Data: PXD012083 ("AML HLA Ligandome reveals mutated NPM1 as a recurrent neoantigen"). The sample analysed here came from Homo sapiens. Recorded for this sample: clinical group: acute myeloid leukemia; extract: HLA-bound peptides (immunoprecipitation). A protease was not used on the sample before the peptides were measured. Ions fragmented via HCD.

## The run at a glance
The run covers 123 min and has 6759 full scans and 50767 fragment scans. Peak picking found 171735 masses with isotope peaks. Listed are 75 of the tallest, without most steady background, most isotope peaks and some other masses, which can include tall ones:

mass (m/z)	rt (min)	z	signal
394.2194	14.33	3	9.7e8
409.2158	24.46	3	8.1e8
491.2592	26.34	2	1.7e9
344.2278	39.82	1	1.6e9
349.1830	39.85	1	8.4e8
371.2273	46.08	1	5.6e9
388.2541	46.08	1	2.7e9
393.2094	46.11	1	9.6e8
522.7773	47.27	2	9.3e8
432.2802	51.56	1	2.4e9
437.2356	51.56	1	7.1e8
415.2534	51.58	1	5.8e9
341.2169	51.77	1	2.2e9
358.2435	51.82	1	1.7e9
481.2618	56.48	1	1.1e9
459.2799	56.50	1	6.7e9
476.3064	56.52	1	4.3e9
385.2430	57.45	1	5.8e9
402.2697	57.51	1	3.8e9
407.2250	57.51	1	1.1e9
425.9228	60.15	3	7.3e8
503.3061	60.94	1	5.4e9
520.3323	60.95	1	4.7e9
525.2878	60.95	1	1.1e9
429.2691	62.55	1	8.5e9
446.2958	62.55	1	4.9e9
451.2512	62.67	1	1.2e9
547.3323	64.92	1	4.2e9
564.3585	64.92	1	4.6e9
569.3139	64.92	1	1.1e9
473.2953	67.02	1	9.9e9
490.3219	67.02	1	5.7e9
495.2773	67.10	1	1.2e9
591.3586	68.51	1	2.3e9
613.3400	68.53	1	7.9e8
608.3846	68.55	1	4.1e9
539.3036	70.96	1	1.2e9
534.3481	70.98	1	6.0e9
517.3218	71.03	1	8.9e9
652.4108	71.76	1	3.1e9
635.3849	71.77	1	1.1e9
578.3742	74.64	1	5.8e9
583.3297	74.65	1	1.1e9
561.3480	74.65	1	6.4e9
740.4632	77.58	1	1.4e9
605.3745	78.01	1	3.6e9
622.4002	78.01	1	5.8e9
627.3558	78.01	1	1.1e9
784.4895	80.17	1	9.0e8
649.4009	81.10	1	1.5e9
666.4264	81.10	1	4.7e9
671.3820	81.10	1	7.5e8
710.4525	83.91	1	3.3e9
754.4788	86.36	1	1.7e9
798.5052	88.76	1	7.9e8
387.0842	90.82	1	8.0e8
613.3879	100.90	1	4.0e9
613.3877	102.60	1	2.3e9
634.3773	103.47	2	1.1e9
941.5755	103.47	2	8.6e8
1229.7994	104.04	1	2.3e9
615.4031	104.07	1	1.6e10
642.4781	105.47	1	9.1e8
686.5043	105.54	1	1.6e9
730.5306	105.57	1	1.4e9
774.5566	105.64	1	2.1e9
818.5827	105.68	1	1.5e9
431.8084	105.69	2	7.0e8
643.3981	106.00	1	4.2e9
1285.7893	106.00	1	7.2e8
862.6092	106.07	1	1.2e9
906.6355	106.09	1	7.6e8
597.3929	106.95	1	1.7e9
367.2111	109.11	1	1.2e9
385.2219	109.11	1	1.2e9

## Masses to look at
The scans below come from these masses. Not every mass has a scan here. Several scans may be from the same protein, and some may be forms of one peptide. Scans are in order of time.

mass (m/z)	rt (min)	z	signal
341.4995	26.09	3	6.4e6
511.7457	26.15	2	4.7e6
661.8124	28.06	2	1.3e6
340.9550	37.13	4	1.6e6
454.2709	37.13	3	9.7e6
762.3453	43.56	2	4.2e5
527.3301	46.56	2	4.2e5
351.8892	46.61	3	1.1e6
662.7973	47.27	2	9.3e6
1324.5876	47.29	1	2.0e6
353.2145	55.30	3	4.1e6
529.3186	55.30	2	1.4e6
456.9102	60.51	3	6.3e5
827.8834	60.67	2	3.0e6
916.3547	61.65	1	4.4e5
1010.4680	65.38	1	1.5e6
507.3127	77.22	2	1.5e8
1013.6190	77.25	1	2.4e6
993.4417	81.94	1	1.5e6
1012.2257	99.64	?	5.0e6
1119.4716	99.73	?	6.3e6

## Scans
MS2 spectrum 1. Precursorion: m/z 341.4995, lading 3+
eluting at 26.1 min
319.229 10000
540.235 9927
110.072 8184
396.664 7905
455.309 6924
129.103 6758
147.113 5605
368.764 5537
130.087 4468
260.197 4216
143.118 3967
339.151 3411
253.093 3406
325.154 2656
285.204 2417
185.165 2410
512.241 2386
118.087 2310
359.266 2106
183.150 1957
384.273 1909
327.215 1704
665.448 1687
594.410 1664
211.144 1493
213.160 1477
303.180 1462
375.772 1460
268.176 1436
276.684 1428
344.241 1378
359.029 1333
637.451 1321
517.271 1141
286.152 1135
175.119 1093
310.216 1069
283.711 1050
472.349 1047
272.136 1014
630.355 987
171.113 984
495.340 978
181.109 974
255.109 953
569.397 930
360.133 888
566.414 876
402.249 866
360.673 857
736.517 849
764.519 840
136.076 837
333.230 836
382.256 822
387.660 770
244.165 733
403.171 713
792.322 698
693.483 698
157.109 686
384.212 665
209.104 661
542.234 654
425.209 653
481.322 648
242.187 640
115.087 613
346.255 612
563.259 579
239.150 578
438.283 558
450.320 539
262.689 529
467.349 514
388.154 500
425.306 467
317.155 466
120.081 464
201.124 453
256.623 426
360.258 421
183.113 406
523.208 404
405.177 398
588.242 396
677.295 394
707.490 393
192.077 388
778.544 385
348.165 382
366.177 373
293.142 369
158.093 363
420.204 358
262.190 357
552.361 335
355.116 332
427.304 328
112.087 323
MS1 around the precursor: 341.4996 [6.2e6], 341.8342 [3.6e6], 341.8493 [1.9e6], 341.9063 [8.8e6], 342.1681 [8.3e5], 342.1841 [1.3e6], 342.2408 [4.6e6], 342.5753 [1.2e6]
Potential peptides:
1) DRMHHDIV (very high, 99%)
Protein: Neurogenic locus notch homolog protein 2 (NOTCH2, Q04721)
Labelled peaks: 540.24 [b4] | 110.07 [immonium H] | 396.66 [b6^2] | 339.15 [b5^2] | 512.24 [a4] | 118.09 [y1] | 213.16 [y2-18] | 272.14 [b2] | 255.11 [b2-17] | 387.66 [b6-18^2] | 792.32 [b6] | 425.21 [RMH internal] | 388.15 [b6-17^2] | 523.21 [b4-17] | 677.30 [b5] | 366.18 [HDI internal] | 112.09 [immonium R-17]
Likely interfering peptide: AVRKPIVLK, 3+, precursor 341.91. Ions: 147.11 [y1] | 171.11 [b2] | 260.20 [y2] | 327.22 [b3] | 359.27 [y3] | 455.31 [b4] | 472.35 [y4] | 552.36 [b5] | 665.45 [b6] | 764.52 [b7]

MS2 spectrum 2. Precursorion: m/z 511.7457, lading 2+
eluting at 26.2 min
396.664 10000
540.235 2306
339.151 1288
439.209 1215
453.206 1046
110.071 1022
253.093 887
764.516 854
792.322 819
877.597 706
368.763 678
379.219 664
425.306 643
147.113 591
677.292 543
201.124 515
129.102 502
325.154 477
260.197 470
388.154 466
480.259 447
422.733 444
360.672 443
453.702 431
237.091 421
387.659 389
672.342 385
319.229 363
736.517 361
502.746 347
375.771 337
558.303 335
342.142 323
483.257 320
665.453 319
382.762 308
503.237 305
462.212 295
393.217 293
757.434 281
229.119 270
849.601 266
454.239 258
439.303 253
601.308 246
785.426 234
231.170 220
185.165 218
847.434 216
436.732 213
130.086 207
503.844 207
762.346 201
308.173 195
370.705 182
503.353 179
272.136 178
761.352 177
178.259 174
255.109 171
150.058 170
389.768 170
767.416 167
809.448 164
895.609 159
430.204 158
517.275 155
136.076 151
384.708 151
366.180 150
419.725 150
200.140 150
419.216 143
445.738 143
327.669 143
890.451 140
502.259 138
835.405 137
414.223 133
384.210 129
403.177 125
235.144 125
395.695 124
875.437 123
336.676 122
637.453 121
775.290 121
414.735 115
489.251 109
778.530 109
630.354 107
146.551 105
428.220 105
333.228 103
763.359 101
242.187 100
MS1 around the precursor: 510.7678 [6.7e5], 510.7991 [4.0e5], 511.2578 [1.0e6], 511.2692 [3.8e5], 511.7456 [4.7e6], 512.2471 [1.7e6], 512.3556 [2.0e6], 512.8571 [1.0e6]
Same neutral mass as scan 1, in a different charge state and at about the same time. Recurring here: that scan's b2, b4, b5, b5^2, b6 and b6^2.
Potential peptides:
1) DRMHHDIV (very high, 99%)
Protein: Neurogenic locus notch homolog protein 2 (NOTCH2, Q04721)
Labelled peaks: 396.66 [b6^2] | 540.24 [b4] | 339.15 [b5^2] | 453.21 [b7^2] | 110.07 [immonium H] | 253.09 [HD internal] | 792.32 [b6] | 677.29 [b5] | 201.12 [DI-28 internal] | 388.15 [b6-17^2] | 387.66 [b6-18^2] | 483.26 [y4] | 503.24 [parent-17^2] | 229.12 [DI internal] | 231.17 [y2] | 272.14 [b2] | 255.11 [b2-17] | 366.18 [HDI internal] | 403.18 [b3] | 775.29 [b6-17]

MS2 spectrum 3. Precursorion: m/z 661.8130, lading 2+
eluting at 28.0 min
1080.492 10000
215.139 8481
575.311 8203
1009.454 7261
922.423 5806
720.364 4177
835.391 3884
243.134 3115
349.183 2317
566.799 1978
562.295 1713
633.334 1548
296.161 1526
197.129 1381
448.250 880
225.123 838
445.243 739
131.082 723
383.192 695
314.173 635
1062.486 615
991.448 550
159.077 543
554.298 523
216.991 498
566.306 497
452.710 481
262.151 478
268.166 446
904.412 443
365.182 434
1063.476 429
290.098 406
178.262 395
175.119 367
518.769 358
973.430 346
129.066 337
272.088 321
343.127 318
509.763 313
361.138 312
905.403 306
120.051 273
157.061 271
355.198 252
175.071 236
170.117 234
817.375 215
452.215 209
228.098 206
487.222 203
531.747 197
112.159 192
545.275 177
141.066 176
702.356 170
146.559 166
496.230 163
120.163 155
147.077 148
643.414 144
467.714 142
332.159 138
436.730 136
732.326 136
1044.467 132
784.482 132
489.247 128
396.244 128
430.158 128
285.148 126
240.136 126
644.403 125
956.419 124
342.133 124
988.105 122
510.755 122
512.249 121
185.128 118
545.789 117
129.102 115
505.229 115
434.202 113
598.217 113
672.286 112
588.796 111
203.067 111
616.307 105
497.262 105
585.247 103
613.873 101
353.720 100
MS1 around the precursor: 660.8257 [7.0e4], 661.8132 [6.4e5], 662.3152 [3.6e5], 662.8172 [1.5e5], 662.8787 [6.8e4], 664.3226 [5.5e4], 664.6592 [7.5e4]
Potential peptides:
1) EIASSDSANVSSR (very high, 99%)
Protein: Phosphatidylinositol 4,5-bisphosphate 3-kinase catalytic subunit beta isoform (PIK3CB, P42338)
Labelled peaks: 1080.49 [y11] | 215.14 [a2] | 1009.45 [y10] | 922.42 [y9] | 720.36 [y7] | 835.39 [y8] | 243.13 [b2] | 349.18 [y3] | 562.30 [y5] | 633.33 [y6] | 296.16 [b3-18] | 448.25 [y4] | 225.12 [b2-18] | 131.08 [AS-28 internal] | 383.19 [b4-18] | 314.17 [b3] | 1062.49 [y11-18] | 991.45 [y10-18] | 159.08 [AS internal] | 452.71 [y9-18^2] | 262.15 [y2] | 904.41 [y9-18] | 290.10 [SSD internal] | 175.12 [y1] | 272.09 [SSD-18 internal] | 361.14 [ASSD internal] | 905.40 [y9-17] | 157.06 [SS-18 internal] | 175.07 [SS internal] | 817.38 [y8-18] | 531.75 [y11-18^2] | 141.07 [AS-18 internal] | 702.36 [y7-18] | 496.23 [y10-18^2] | 147.08 [SS-28 internal] | 332.16 [y3-17] | 185.13 [IA internal] | 505.23 [y10^2] | 672.29 [b7-18] | 203.07 [SD internal] | 616.31 [y6-17] | 585.25 [b6-18]

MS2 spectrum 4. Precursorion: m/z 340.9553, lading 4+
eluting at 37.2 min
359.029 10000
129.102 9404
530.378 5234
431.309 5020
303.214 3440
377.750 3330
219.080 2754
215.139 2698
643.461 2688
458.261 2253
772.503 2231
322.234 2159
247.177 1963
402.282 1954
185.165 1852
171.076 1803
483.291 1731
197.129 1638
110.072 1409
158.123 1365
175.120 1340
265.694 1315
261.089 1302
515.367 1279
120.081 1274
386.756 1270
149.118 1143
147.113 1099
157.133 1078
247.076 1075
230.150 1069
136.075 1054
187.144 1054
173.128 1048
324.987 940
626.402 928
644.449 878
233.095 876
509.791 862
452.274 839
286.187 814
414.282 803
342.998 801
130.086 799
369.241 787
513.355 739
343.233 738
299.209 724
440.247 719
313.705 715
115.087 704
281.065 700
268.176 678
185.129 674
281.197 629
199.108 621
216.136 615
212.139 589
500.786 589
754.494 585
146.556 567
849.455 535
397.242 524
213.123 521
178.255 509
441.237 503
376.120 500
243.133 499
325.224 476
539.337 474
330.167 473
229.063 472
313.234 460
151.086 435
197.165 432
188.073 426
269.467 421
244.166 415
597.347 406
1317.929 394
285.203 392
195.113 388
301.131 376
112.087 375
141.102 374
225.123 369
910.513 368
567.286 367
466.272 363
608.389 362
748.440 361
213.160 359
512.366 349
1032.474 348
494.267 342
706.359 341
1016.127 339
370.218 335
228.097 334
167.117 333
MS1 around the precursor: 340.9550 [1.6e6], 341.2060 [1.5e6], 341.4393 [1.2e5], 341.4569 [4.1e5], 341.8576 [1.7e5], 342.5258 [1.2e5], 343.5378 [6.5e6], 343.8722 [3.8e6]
Potential peptides:
1) KTIDMELVKRK (very high, 99%)
Protein: Transforming growth factor beta-1 proprotein (TGFB1, P01137)
Labelled peaks: 129.10 [y1-18] | 530.38 [y4] | 431.31 [y3] | 303.21 [y2] | 377.75 [y6-18^2] | 643.46 [y5] | 458.26 [b4] | 772.50 [y6] | 322.23 [y5^2] | 265.69 [y4^2] | 386.76 [y6^2] | 147.11 [y1] | 230.15 [b2] | 509.79 [y8^2] | 452.27 [y7^2] | 286.19 [y2-17] | 414.28 [y3-17] | 130.09 [y1-17] | 513.36 [y4-17] | 343.23 [b3] | 440.25 [b4-18] | 212.14 [b2-18] | 500.79 [y8-18^2] | 754.49 [y6-18] | 213.12 [b2-17] | 441.24 [b4-17] | 376.12 [DME internal] | 325.22 [b3-18] | 330.17 [TID internal] | 285.20 [y2-18] | 112.09 [immonium R-17] | 512.37 [y4-18]

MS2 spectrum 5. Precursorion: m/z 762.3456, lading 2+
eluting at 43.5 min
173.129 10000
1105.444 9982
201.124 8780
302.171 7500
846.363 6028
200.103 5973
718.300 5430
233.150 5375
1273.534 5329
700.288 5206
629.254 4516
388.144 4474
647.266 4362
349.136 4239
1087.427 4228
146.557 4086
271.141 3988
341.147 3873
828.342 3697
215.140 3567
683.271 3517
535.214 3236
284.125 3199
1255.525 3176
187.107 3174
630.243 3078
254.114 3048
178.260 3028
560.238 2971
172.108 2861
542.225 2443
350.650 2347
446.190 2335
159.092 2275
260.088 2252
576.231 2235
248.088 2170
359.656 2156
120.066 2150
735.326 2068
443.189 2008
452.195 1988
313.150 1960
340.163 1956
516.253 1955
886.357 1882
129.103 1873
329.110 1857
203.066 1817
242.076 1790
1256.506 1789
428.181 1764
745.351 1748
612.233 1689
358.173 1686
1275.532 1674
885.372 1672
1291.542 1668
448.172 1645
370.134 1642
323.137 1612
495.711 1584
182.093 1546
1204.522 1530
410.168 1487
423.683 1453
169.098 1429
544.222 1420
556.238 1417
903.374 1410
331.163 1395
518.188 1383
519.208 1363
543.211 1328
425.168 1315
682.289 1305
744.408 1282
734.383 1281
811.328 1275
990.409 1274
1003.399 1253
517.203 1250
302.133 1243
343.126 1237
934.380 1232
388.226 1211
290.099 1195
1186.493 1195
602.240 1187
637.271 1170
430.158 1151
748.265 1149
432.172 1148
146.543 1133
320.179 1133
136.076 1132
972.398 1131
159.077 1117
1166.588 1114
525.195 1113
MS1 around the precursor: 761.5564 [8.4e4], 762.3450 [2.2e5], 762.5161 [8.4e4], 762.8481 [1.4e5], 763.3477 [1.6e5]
Potential peptides:
1) QAASSDSAQGSDVSLT (very high, 99%)
Protein: HLA class I histocompatibility antigen, A alpha chain (HLA-A, P04439)
Labelled peaks: 173.13 [SL-28 internal] | 1105.44 [b12] | 201.12 [SL internal] | 302.17 [y3-18] | 846.36 [b9] | 200.10 [b2] | 718.30 [b8] | 233.15 [y2] | 1273.53 [b14-18] | 700.29 [b8-18] | 629.25 [b7-18] | 388.14 [QGSD internal] | 647.27 [b7] | 1087.43 [b12-18] | 271.14 [b3] | 341.15 [b4-17] | 828.34 [b9-18] | 215.14 [y2-18] | 284.13 [SDV-18 internal] | 187.11 [VS internal] | 630.24 [b7-17] | 254.11 [b3-17] | 560.24 [b6] | 172.11 [a2] | 542.23 [b6-18] | 260.09 [GSD internal] | 120.07 [y1] | 340.16 [b4-18] | 886.36 [b10-17] | 203.07 [SD internal] | 242.08 [GSD-18 internal] | 428.18 [b5-17] | 358.17 [b4] | 885.37 [b10-18] | 1291.54 [b14] | 182.09 [b2-18] | 1204.52 [b13] | 169.10 [VS-18 internal] | 903.37 [b10] | 543.21 [b6-17] | 990.41 [b11] | 302.13 [SDV internal] | 290.10 [SSD internal] | 1186.49 [b13-18] | 320.18 [y3] | 972.40 [b11-18] | 159.08 [AS internal]

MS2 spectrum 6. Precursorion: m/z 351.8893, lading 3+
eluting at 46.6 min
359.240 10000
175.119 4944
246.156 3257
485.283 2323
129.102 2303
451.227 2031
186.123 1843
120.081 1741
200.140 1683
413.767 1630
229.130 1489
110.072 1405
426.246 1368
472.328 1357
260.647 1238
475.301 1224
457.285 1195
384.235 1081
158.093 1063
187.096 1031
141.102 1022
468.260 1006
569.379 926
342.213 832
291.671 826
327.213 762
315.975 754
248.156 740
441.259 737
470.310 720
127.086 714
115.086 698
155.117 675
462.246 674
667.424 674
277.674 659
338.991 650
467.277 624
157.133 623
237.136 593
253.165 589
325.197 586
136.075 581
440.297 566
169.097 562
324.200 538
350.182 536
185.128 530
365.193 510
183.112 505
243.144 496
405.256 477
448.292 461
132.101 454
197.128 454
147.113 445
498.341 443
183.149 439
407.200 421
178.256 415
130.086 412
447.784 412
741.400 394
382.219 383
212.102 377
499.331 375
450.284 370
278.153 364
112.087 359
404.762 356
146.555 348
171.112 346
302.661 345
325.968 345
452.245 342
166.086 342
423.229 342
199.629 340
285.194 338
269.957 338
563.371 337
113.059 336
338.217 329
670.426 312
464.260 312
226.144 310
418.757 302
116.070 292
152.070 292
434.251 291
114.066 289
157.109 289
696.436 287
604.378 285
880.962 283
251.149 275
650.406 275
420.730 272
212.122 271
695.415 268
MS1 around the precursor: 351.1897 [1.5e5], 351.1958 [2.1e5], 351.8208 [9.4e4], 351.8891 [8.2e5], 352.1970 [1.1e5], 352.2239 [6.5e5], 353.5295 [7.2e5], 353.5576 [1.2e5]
Potential peptides:
1) RVQTPLLRA (very high, 99%)
Protein: Septin-9 (SEPTIN9, Q9UHD8)
Labelled peaks: 359.24 [y3] | 246.16 [y2] | 485.28 [b4] | 120.08 [b2-17^2] | 229.13 [y2-17] | 472.33 [y4] | 457.29 [a4] | 384.24 [b3] | 468.26 [b4-17] | 569.38 [y5] | 342.21 [y3-17] | 291.67 [b5^2] | 667.42 [a6] | 467.28 [b4-18] | 243.14 [b4^2] | 112.09 [immonium R-17] | 404.76 [b7^2] | 285.19 [y5^2] | 670.43 [y6] | 695.42 [b6]

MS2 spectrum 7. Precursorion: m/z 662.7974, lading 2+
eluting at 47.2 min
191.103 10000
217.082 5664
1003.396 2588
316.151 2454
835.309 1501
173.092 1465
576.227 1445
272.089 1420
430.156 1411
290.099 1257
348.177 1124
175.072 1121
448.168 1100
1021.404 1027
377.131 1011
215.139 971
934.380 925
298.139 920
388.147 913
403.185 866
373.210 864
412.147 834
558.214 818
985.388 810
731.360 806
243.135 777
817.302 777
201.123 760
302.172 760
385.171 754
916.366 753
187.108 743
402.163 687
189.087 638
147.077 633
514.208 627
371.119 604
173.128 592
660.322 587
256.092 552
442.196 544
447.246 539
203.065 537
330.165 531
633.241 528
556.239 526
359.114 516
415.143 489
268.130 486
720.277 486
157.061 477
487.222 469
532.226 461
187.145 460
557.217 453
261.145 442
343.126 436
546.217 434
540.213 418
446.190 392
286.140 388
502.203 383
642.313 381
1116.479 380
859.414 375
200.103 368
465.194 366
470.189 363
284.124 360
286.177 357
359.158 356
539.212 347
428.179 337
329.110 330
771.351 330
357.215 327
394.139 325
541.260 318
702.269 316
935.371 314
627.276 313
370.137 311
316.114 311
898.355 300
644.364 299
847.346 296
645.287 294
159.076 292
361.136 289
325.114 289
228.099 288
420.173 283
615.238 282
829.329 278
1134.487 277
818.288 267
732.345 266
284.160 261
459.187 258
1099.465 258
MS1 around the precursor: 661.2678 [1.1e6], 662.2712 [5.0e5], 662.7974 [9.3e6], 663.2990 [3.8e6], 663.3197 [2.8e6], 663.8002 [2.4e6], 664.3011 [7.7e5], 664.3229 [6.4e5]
Potential peptides:
1) SSDSAQGSDVSLTA (very high, 99%)
Protein: HLA class I histocompatibility antigen, A alpha chain (HLA-A, P04439)
Labelled peaks: 191.10 [y2] | 1003.40 [b11-18] | 835.31 [b9] | 173.09 [y2-18] | 576.23 [b6] | 272.09 [b3-18] | 430.16 [b5-18] | 290.10 [b3] | 175.07 [b2] | 448.17 [b5] | 1021.40 [b11] | 377.13 [b4] | 215.14 [LT internal] | 934.38 [b10] | 388.15 [QGSD internal] | 373.21 [y4-18] | 558.21 [b6-18] | 731.36 [y8-18] | 817.30 [b9-18] | 201.12 [SL internal] | 302.17 [SLT internal] | 916.37 [b10-18] | 187.11 [VS internal] | 402.16 [DSAQ internal] | 147.08 [a2] | 173.13 [SL-28 internal] | 203.07 [SD internal] | 633.24 [b7] | 720.28 [b8] | 157.06 [b2-18] | 187.15 [LT-28 internal] | 1116.48 [b12-18] | 859.41 [y9-18] | 200.10 [AQ internal] | 286.18 [y3-18] | 359.16 [GSDV internal] | 702.27 [b8-18] | 159.08 [SA internal] | 361.14 [SDSA internal] | 420.17 [a5] | 615.24 [b7-18] | 1134.49 [b12] | 818.29 [b9-17] | 284.16 [SLT-18 internal]

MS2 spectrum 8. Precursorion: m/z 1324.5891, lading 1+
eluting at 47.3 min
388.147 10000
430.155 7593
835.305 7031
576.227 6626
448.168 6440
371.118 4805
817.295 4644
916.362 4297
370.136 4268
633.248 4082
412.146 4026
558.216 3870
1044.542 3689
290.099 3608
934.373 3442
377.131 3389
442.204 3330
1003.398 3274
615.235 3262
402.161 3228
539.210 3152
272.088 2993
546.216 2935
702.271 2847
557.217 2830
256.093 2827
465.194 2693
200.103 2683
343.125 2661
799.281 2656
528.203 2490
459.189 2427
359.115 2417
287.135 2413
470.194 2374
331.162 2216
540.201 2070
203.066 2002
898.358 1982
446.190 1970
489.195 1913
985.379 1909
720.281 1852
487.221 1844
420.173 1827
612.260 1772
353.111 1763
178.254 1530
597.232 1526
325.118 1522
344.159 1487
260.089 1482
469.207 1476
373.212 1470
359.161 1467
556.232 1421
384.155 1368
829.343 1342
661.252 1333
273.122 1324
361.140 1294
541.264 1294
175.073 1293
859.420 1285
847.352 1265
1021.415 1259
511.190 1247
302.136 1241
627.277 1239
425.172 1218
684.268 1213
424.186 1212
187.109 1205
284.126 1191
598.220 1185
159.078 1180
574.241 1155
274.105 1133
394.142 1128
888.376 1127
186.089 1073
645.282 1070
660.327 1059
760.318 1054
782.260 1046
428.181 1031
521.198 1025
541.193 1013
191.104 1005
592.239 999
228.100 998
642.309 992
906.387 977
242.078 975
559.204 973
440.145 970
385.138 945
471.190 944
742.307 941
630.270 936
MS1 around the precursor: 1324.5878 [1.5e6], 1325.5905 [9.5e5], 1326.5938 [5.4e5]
The same neutral mass as scan 7, in a different charge state and at about the same time. Recurring here: scan 7's b5, b6, b7, b8, b9, b10, b11 and y2.
Potential peptides:
1) SSDSAQGSDVSLTA (very high, 99%)
Protein: HLA class I histocompatibility antigen, A alpha chain (HLA-A, P04439)
Labelled peaks: 388.15 [QGSD internal] | 835.31 [b9] | 576.23 [b6] | 448.17 [b5] | 817.30 [b9-18] | 916.36 [b10-18] | 633.25 [b7] | 290.10 [b3] | 934.37 [b10] | 377.13 [b4] | 1003.40 [b11-18] | 615.24 [b7-18] | 402.16 [DSAQ internal] | 702.27 [b8-18] | 256.09 [DSA-18 internal] | 287.14 [SAQ internal] | 720.28 [b8] | 420.17 [a5] | 344.16 [SAQG internal] | 260.09 [GSD internal] | 373.21 [y4-18] | 273.12 [QGS internal] | 175.07 [b2] | 859.42 [y9-18] | 1021.42 [b11] | 302.14 [SDV internal] | 284.13 [SDV-18 internal] | 274.11 [DSA internal] | 191.10 [y2] | 906.39 [a10] | 242.08 [GSD-18 internal]

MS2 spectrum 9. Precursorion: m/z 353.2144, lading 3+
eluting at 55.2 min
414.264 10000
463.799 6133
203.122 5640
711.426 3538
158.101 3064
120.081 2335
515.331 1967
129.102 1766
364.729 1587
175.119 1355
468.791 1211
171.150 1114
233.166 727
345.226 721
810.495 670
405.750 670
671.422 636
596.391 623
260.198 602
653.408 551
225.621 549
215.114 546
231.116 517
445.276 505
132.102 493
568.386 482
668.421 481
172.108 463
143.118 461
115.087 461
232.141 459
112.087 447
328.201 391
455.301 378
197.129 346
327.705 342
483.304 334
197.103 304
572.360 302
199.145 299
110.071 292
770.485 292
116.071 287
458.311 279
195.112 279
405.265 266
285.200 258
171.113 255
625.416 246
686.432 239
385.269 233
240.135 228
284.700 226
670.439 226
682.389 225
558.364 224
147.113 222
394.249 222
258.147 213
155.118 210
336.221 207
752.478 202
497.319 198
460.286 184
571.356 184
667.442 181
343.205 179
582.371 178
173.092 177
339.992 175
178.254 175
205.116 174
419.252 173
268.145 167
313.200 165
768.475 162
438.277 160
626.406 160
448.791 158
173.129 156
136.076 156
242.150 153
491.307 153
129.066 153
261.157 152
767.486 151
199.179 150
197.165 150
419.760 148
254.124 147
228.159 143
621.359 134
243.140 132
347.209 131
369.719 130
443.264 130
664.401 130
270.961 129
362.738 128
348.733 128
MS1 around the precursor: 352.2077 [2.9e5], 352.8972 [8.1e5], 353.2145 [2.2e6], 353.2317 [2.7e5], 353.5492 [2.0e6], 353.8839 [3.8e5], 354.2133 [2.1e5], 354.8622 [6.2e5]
Potential peptides:
1) MVVGRGLLGR (very high, 99%)
Protein: Hydroxyacylglutathione hydrolase, mitochondrial (HAGH, Q16775)
Labelled peaks: 414.26 [y8^2] | 463.80 [y9^2] | 203.12 [a2] | 711.43 [y7-17] | 515.33 [y5] | 364.73 [y7^2] | 175.12 [y1] | 171.15 [VV-28 internal] | 345.23 [y3] | 810.50 [y8-17] | 405.75 [y8-17^2] | 215.11 [y2-17] | 231.12 [b2] | 143.12 [GL-28 internal] | 232.14 [y2] | 112.09 [immonium R-17] | 328.20 [y3-17] | 327.71 [y6-17^2] | 199.15 [VV internal] | 458.31 [y4] | 171.11 [GL internal] | 336.22 [y6^2] | 313.20 [VGR internal] | 347.21 [parent-18^3]

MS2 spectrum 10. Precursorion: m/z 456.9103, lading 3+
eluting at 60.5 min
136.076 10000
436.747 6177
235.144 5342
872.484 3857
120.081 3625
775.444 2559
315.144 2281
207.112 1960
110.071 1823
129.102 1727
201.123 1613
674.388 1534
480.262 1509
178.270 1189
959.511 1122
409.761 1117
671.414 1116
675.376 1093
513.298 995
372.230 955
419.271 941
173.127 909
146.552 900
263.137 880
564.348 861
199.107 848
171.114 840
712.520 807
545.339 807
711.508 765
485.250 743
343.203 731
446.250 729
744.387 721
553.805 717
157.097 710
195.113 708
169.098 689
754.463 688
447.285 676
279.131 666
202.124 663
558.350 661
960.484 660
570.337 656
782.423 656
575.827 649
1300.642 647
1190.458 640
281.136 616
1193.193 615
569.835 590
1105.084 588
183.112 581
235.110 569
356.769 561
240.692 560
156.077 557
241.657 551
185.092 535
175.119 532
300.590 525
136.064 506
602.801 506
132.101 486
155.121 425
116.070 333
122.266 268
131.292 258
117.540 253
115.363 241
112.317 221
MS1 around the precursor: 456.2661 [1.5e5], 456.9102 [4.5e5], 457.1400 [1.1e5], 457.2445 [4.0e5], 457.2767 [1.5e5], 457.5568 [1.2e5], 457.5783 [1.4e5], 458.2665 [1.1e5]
Potential peptides:
1) YVFSPTEELRK (very high, 99%)
Protein: Tyrosine-protein kinase BTK (BTK, Q06187)
Labelled peaks: 136.08 [immonium Y] | 436.75 [y7^2] | 235.14 [a2] | 872.48 [y7] | 120.08 [immonium F] | 775.44 [y6] | 129.10 [y1-18] | 674.39 [y5] | 480.26 [y8^2] | 959.51 [y8] | 263.14 [b2] | 199.11 [PT internal] | 171.11 [PT-28 internal] | 545.34 [y4] | 553.81 [y9^2] | 157.10 [SP-28 internal] | 185.09 [SP internal] | 602.80 [b10-18^2]

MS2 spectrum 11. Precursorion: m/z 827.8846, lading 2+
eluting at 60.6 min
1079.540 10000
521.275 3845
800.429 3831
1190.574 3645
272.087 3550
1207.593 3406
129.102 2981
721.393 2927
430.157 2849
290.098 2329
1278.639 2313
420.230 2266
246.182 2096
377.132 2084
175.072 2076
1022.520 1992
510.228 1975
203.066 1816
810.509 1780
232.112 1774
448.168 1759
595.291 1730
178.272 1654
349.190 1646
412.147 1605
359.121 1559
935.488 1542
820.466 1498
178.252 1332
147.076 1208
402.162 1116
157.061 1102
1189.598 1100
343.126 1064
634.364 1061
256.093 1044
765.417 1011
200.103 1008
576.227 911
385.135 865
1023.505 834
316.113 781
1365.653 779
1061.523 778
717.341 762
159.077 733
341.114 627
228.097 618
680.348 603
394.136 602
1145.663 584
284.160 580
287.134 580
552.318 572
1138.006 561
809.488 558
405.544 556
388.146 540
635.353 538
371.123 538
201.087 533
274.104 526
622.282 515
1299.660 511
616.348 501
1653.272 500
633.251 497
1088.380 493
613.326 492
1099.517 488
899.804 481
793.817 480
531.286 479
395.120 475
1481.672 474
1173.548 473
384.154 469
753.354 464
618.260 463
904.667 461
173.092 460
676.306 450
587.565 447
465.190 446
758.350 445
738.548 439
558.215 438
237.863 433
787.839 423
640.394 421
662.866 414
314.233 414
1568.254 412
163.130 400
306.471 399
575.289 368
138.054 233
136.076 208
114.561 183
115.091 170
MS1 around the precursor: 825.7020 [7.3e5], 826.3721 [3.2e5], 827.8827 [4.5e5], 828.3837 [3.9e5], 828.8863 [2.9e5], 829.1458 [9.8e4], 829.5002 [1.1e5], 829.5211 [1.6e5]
Against scan 8, the neutral mass is about 330.17 Da heavier. The peaks in common include that scan's b2, b3, b4, b5, b6 and b7. Moved by the same mass: scan 8's y2 to 521.28 (y5 here).
Potential peptides:
1) SSDSAQGSDVSLTACKV (very high, 99%)
Protein: HLA class I histocompatibility antigen, A alpha chain (HLA-A, P04439)
Labelled peaks: 1079.54 [y11] | 521.28 [y5] | 1190.57 [y12-17] | 272.09 [b3-18] | 1207.59 [y12] | 721.39 [y7] | 430.16 [b5-18] | 290.10 [b3] | 1278.64 [y13] | 420.23 [y4] | 246.18 [y2] | 377.13 [b4] | 175.07 [b2] | 1022.52 [y10] | 203.07 [SD internal] | 232.11 [CK internal] | 448.17 [b5] | 595.29 [y12-18^2] | 349.19 [y3] | 359.12 [b4-18] | 935.49 [y9] | 820.47 [y8] | 147.08 [a2] | 402.16 [DSAQ internal] | 157.06 [b2-18] | 1189.60 [y12-18] | 634.36 [y6] | 256.09 [DSA-18 internal] | 200.10 [AQ internal] | 576.23 [b6] | 1365.65 [y14] | 1061.52 [y11-18] | 159.08 [SA internal] | 287.13 [SAQ internal] | 388.15 [QGSD internal] | 274.10 [DSA internal] | 616.35 [y6-18] | 633.25 [b7] | 173.09 [TA internal] | 558.22 [b6-18]

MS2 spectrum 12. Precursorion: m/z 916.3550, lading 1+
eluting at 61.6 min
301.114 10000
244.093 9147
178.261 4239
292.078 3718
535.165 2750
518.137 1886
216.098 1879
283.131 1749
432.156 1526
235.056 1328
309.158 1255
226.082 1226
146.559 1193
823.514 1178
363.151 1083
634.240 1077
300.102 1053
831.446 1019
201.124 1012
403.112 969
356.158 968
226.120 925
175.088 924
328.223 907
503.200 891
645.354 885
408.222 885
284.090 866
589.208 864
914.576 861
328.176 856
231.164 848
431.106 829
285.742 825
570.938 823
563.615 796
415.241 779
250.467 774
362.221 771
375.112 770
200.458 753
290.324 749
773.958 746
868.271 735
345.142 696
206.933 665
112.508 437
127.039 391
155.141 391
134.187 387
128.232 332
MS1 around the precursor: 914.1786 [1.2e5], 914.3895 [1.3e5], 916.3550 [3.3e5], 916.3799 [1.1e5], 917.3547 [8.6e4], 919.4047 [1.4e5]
Potential peptides:
1) NEGMCVTY (very high, 99%)
Protein: Neurogenic locus notch homolog protein 2 (NOTCH2, Q04721) (or a close relative)
Labelled peaks: 301.11 [b3] | 244.09 [b2] | 292.08 [GMC internal] | 535.17 [b5] | 518.14 [b5-17] | 216.10 [a2] | 283.13 [y2] | 432.16 [b4] | 235.06 [MC internal] | 634.24 [b6] | 201.12 [VT internal]

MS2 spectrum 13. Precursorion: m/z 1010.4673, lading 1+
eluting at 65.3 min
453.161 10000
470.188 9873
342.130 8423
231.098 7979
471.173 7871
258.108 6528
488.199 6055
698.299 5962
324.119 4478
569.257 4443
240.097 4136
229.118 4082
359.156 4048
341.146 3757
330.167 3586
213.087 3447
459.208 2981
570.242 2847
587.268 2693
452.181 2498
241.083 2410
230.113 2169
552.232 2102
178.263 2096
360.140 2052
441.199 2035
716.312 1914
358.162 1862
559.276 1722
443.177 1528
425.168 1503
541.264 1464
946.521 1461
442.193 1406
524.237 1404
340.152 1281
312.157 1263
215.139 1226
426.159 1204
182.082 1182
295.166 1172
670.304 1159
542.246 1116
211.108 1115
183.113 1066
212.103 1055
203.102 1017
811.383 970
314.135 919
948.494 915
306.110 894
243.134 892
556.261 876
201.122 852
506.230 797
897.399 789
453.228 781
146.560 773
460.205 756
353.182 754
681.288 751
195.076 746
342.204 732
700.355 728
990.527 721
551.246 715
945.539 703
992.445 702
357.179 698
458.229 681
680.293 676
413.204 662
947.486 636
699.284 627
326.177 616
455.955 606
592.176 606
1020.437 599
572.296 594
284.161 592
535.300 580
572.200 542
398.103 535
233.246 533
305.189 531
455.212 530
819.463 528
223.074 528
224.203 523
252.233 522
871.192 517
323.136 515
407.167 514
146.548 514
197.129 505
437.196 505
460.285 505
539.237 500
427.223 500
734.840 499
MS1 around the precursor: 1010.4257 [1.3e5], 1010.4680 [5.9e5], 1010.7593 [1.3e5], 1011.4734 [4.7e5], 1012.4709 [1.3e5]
Potential peptides:
1) QETEVELY (very high, 99%)
Protein: Ras-related protein Rab-7a (RAB7A, P51149)
Labelled peaks: 470.19 [b4-18] | 342.13 [ETE-18 internal] | 471.17 [b4-17] | 258.11 [b2] | 488.20 [b4] | 698.30 [b6-18] | 569.26 [b5-18] | 359.16 [b3] | 330.17 [TEV internal] | 459.21 [ETEV internal] | 570.24 [b5-17] | 587.27 [b5] | 230.11 [a2] | 360.14 [ETE internal] | 716.31 [b6] | 358.16 [EVE internal] | 559.28 [a5] | 340.15 [EVE-18 internal] | 312.16 [TEV-18 internal] | 182.08 [y1] | 295.17 [y2] | 811.38 [b7-18] | 460.21 [a4] | 342.20 [VEL internal] | 699.28 [b6-17]

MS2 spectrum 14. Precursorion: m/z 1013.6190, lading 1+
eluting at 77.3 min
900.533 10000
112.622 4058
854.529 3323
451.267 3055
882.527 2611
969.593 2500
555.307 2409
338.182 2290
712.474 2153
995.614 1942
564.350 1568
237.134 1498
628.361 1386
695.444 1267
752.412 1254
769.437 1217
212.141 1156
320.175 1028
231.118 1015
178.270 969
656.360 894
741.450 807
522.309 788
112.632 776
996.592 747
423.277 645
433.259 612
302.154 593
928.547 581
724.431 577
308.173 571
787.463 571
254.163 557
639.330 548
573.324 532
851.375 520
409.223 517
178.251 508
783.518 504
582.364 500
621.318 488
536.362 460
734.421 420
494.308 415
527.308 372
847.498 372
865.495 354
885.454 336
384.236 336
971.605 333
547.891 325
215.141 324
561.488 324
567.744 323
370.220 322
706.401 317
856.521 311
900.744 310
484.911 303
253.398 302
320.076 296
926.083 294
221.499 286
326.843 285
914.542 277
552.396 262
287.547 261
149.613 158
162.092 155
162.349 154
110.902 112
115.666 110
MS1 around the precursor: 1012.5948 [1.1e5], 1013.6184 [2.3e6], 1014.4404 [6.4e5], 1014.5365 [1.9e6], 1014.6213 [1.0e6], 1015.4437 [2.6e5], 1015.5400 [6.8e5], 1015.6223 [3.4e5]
Potential peptides:
1) VMAPRTLLL (very high, 99%)
Protein: HLA class I histocompatibility antigen, A alpha chain (HLA-A, P04439)
Labelled peaks: 854.53 [a8] | 882.53 [b8] | 555.31 [b5] | 712.47 [y6] | 995.61 [parent-18] | 628.36 [a6] | 695.44 [y6-17] | 752.41 [b7-17] | 769.44 [b7] | 231.12 [b2] | 656.36 [b6] | 741.45 [a7] | 996.59 [parent-17] | 302.15 [b3] | 639.33 [b6-17] | 783.52 [y7] | 865.50 [b8-17] | 914.54 [y8]

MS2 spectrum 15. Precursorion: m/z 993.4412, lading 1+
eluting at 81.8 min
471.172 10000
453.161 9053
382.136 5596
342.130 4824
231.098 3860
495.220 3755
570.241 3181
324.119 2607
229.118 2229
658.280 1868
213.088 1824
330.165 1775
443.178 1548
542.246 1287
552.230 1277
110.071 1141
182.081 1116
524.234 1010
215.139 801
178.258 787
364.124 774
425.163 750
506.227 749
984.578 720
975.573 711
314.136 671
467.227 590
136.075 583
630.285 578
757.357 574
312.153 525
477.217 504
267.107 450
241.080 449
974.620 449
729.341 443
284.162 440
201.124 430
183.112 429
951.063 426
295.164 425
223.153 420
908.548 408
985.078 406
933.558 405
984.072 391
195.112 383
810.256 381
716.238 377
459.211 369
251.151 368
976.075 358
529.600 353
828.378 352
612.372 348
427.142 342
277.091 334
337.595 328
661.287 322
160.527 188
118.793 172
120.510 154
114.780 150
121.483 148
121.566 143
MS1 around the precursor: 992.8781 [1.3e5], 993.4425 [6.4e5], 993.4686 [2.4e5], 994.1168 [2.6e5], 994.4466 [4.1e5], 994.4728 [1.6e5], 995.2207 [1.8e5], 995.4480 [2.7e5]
Relative to scan 13, the neutral mass is about 17.03 Da lighter. Recurring here: scan 13's y1 and y2. Shifted by that mass: that scan's b2 to 241.08, b3 to 342.13, b4 to 471.17, b5 to 570.24.
Potential peptides:
1) (pyro)-QETEVELY (very high, 99%)
Protein: Ras-related protein Rab-7a (RAB7A, P51149)
Labelled peaks: 471.17 [b4] | 453.16 [b4-18] | 342.13 [b3] | 231.10 [ET internal] | 570.24 [b5] | 229.12 [EV internal] | 213.09 [a2] | 330.17 [TEV internal] | 443.18 [a4] | 542.25 [a5] | 552.23 [b5-18] | 182.08 [y1] | 314.14 [a3] | 136.08 [immonium Y] | 312.15 [TEV-18 internal] | 241.08 [b2] | 201.12 [EV-28 internal] | 295.16 [y2] | 459.21 [ETEV internal]

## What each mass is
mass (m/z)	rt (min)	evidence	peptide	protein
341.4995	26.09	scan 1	DRMHHDIV	NOTCH2
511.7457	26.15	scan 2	DRMHHDIV	NOTCH2
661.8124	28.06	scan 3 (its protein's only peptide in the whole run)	EIASSDSANVSSR	PIK3CB (rests on one peptide)
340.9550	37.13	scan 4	KTIDMELVKRK	TGFB1
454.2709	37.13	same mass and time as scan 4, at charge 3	KTIDMELVKRK	TGFB1
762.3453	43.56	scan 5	QAASSDSAQGSDVSLT	HLA-A
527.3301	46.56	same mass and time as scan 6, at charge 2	RVQTPLLRA	SEPTIN9
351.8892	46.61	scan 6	RVQTPLLRA	SEPTIN9
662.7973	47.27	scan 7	SSDSAQGSDVSLTA	HLA-A
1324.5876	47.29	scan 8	SSDSAQGSDVSLTA	HLA-A
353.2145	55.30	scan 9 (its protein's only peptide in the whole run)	MVVGRGLLGR	HAGH (rests on one peptide)
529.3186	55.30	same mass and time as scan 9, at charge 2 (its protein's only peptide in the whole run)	MVVGRGLLGR	HAGH (rests on one peptide)
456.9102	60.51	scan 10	YVFSPTEELRK	BTK
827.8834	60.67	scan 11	SSDSAQGSDVSLTACKV	HLA-A
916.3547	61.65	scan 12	NEGMCVTY	NOTCH2 (or a close relative)
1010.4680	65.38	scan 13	QETEVELY	RAB7A
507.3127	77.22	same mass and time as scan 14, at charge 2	VMAPRTLLL	HLA-A
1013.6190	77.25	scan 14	VMAPRTLLL	HLA-A
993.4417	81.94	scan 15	(pyro)-QETEVELY	RAB7A
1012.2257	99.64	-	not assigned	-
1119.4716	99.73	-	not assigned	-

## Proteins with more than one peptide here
- Scans 1, 2 and 12: 2 peptides of Neurogenic locus notch homolog protein 2 (NOTCH2, Q04721). These scans cover residues 37-44 and 2052-2059 of its 2471 residues. 1 of the peptides could also come from a close relative.
- Scans 5, 7, 8, 11 and 14: 4 peptides of HLA class I histocompatibility antigen, A alpha chain (HLA-A, P04439). These scans cover residues 3-11 and 346-365 of its 365 residues.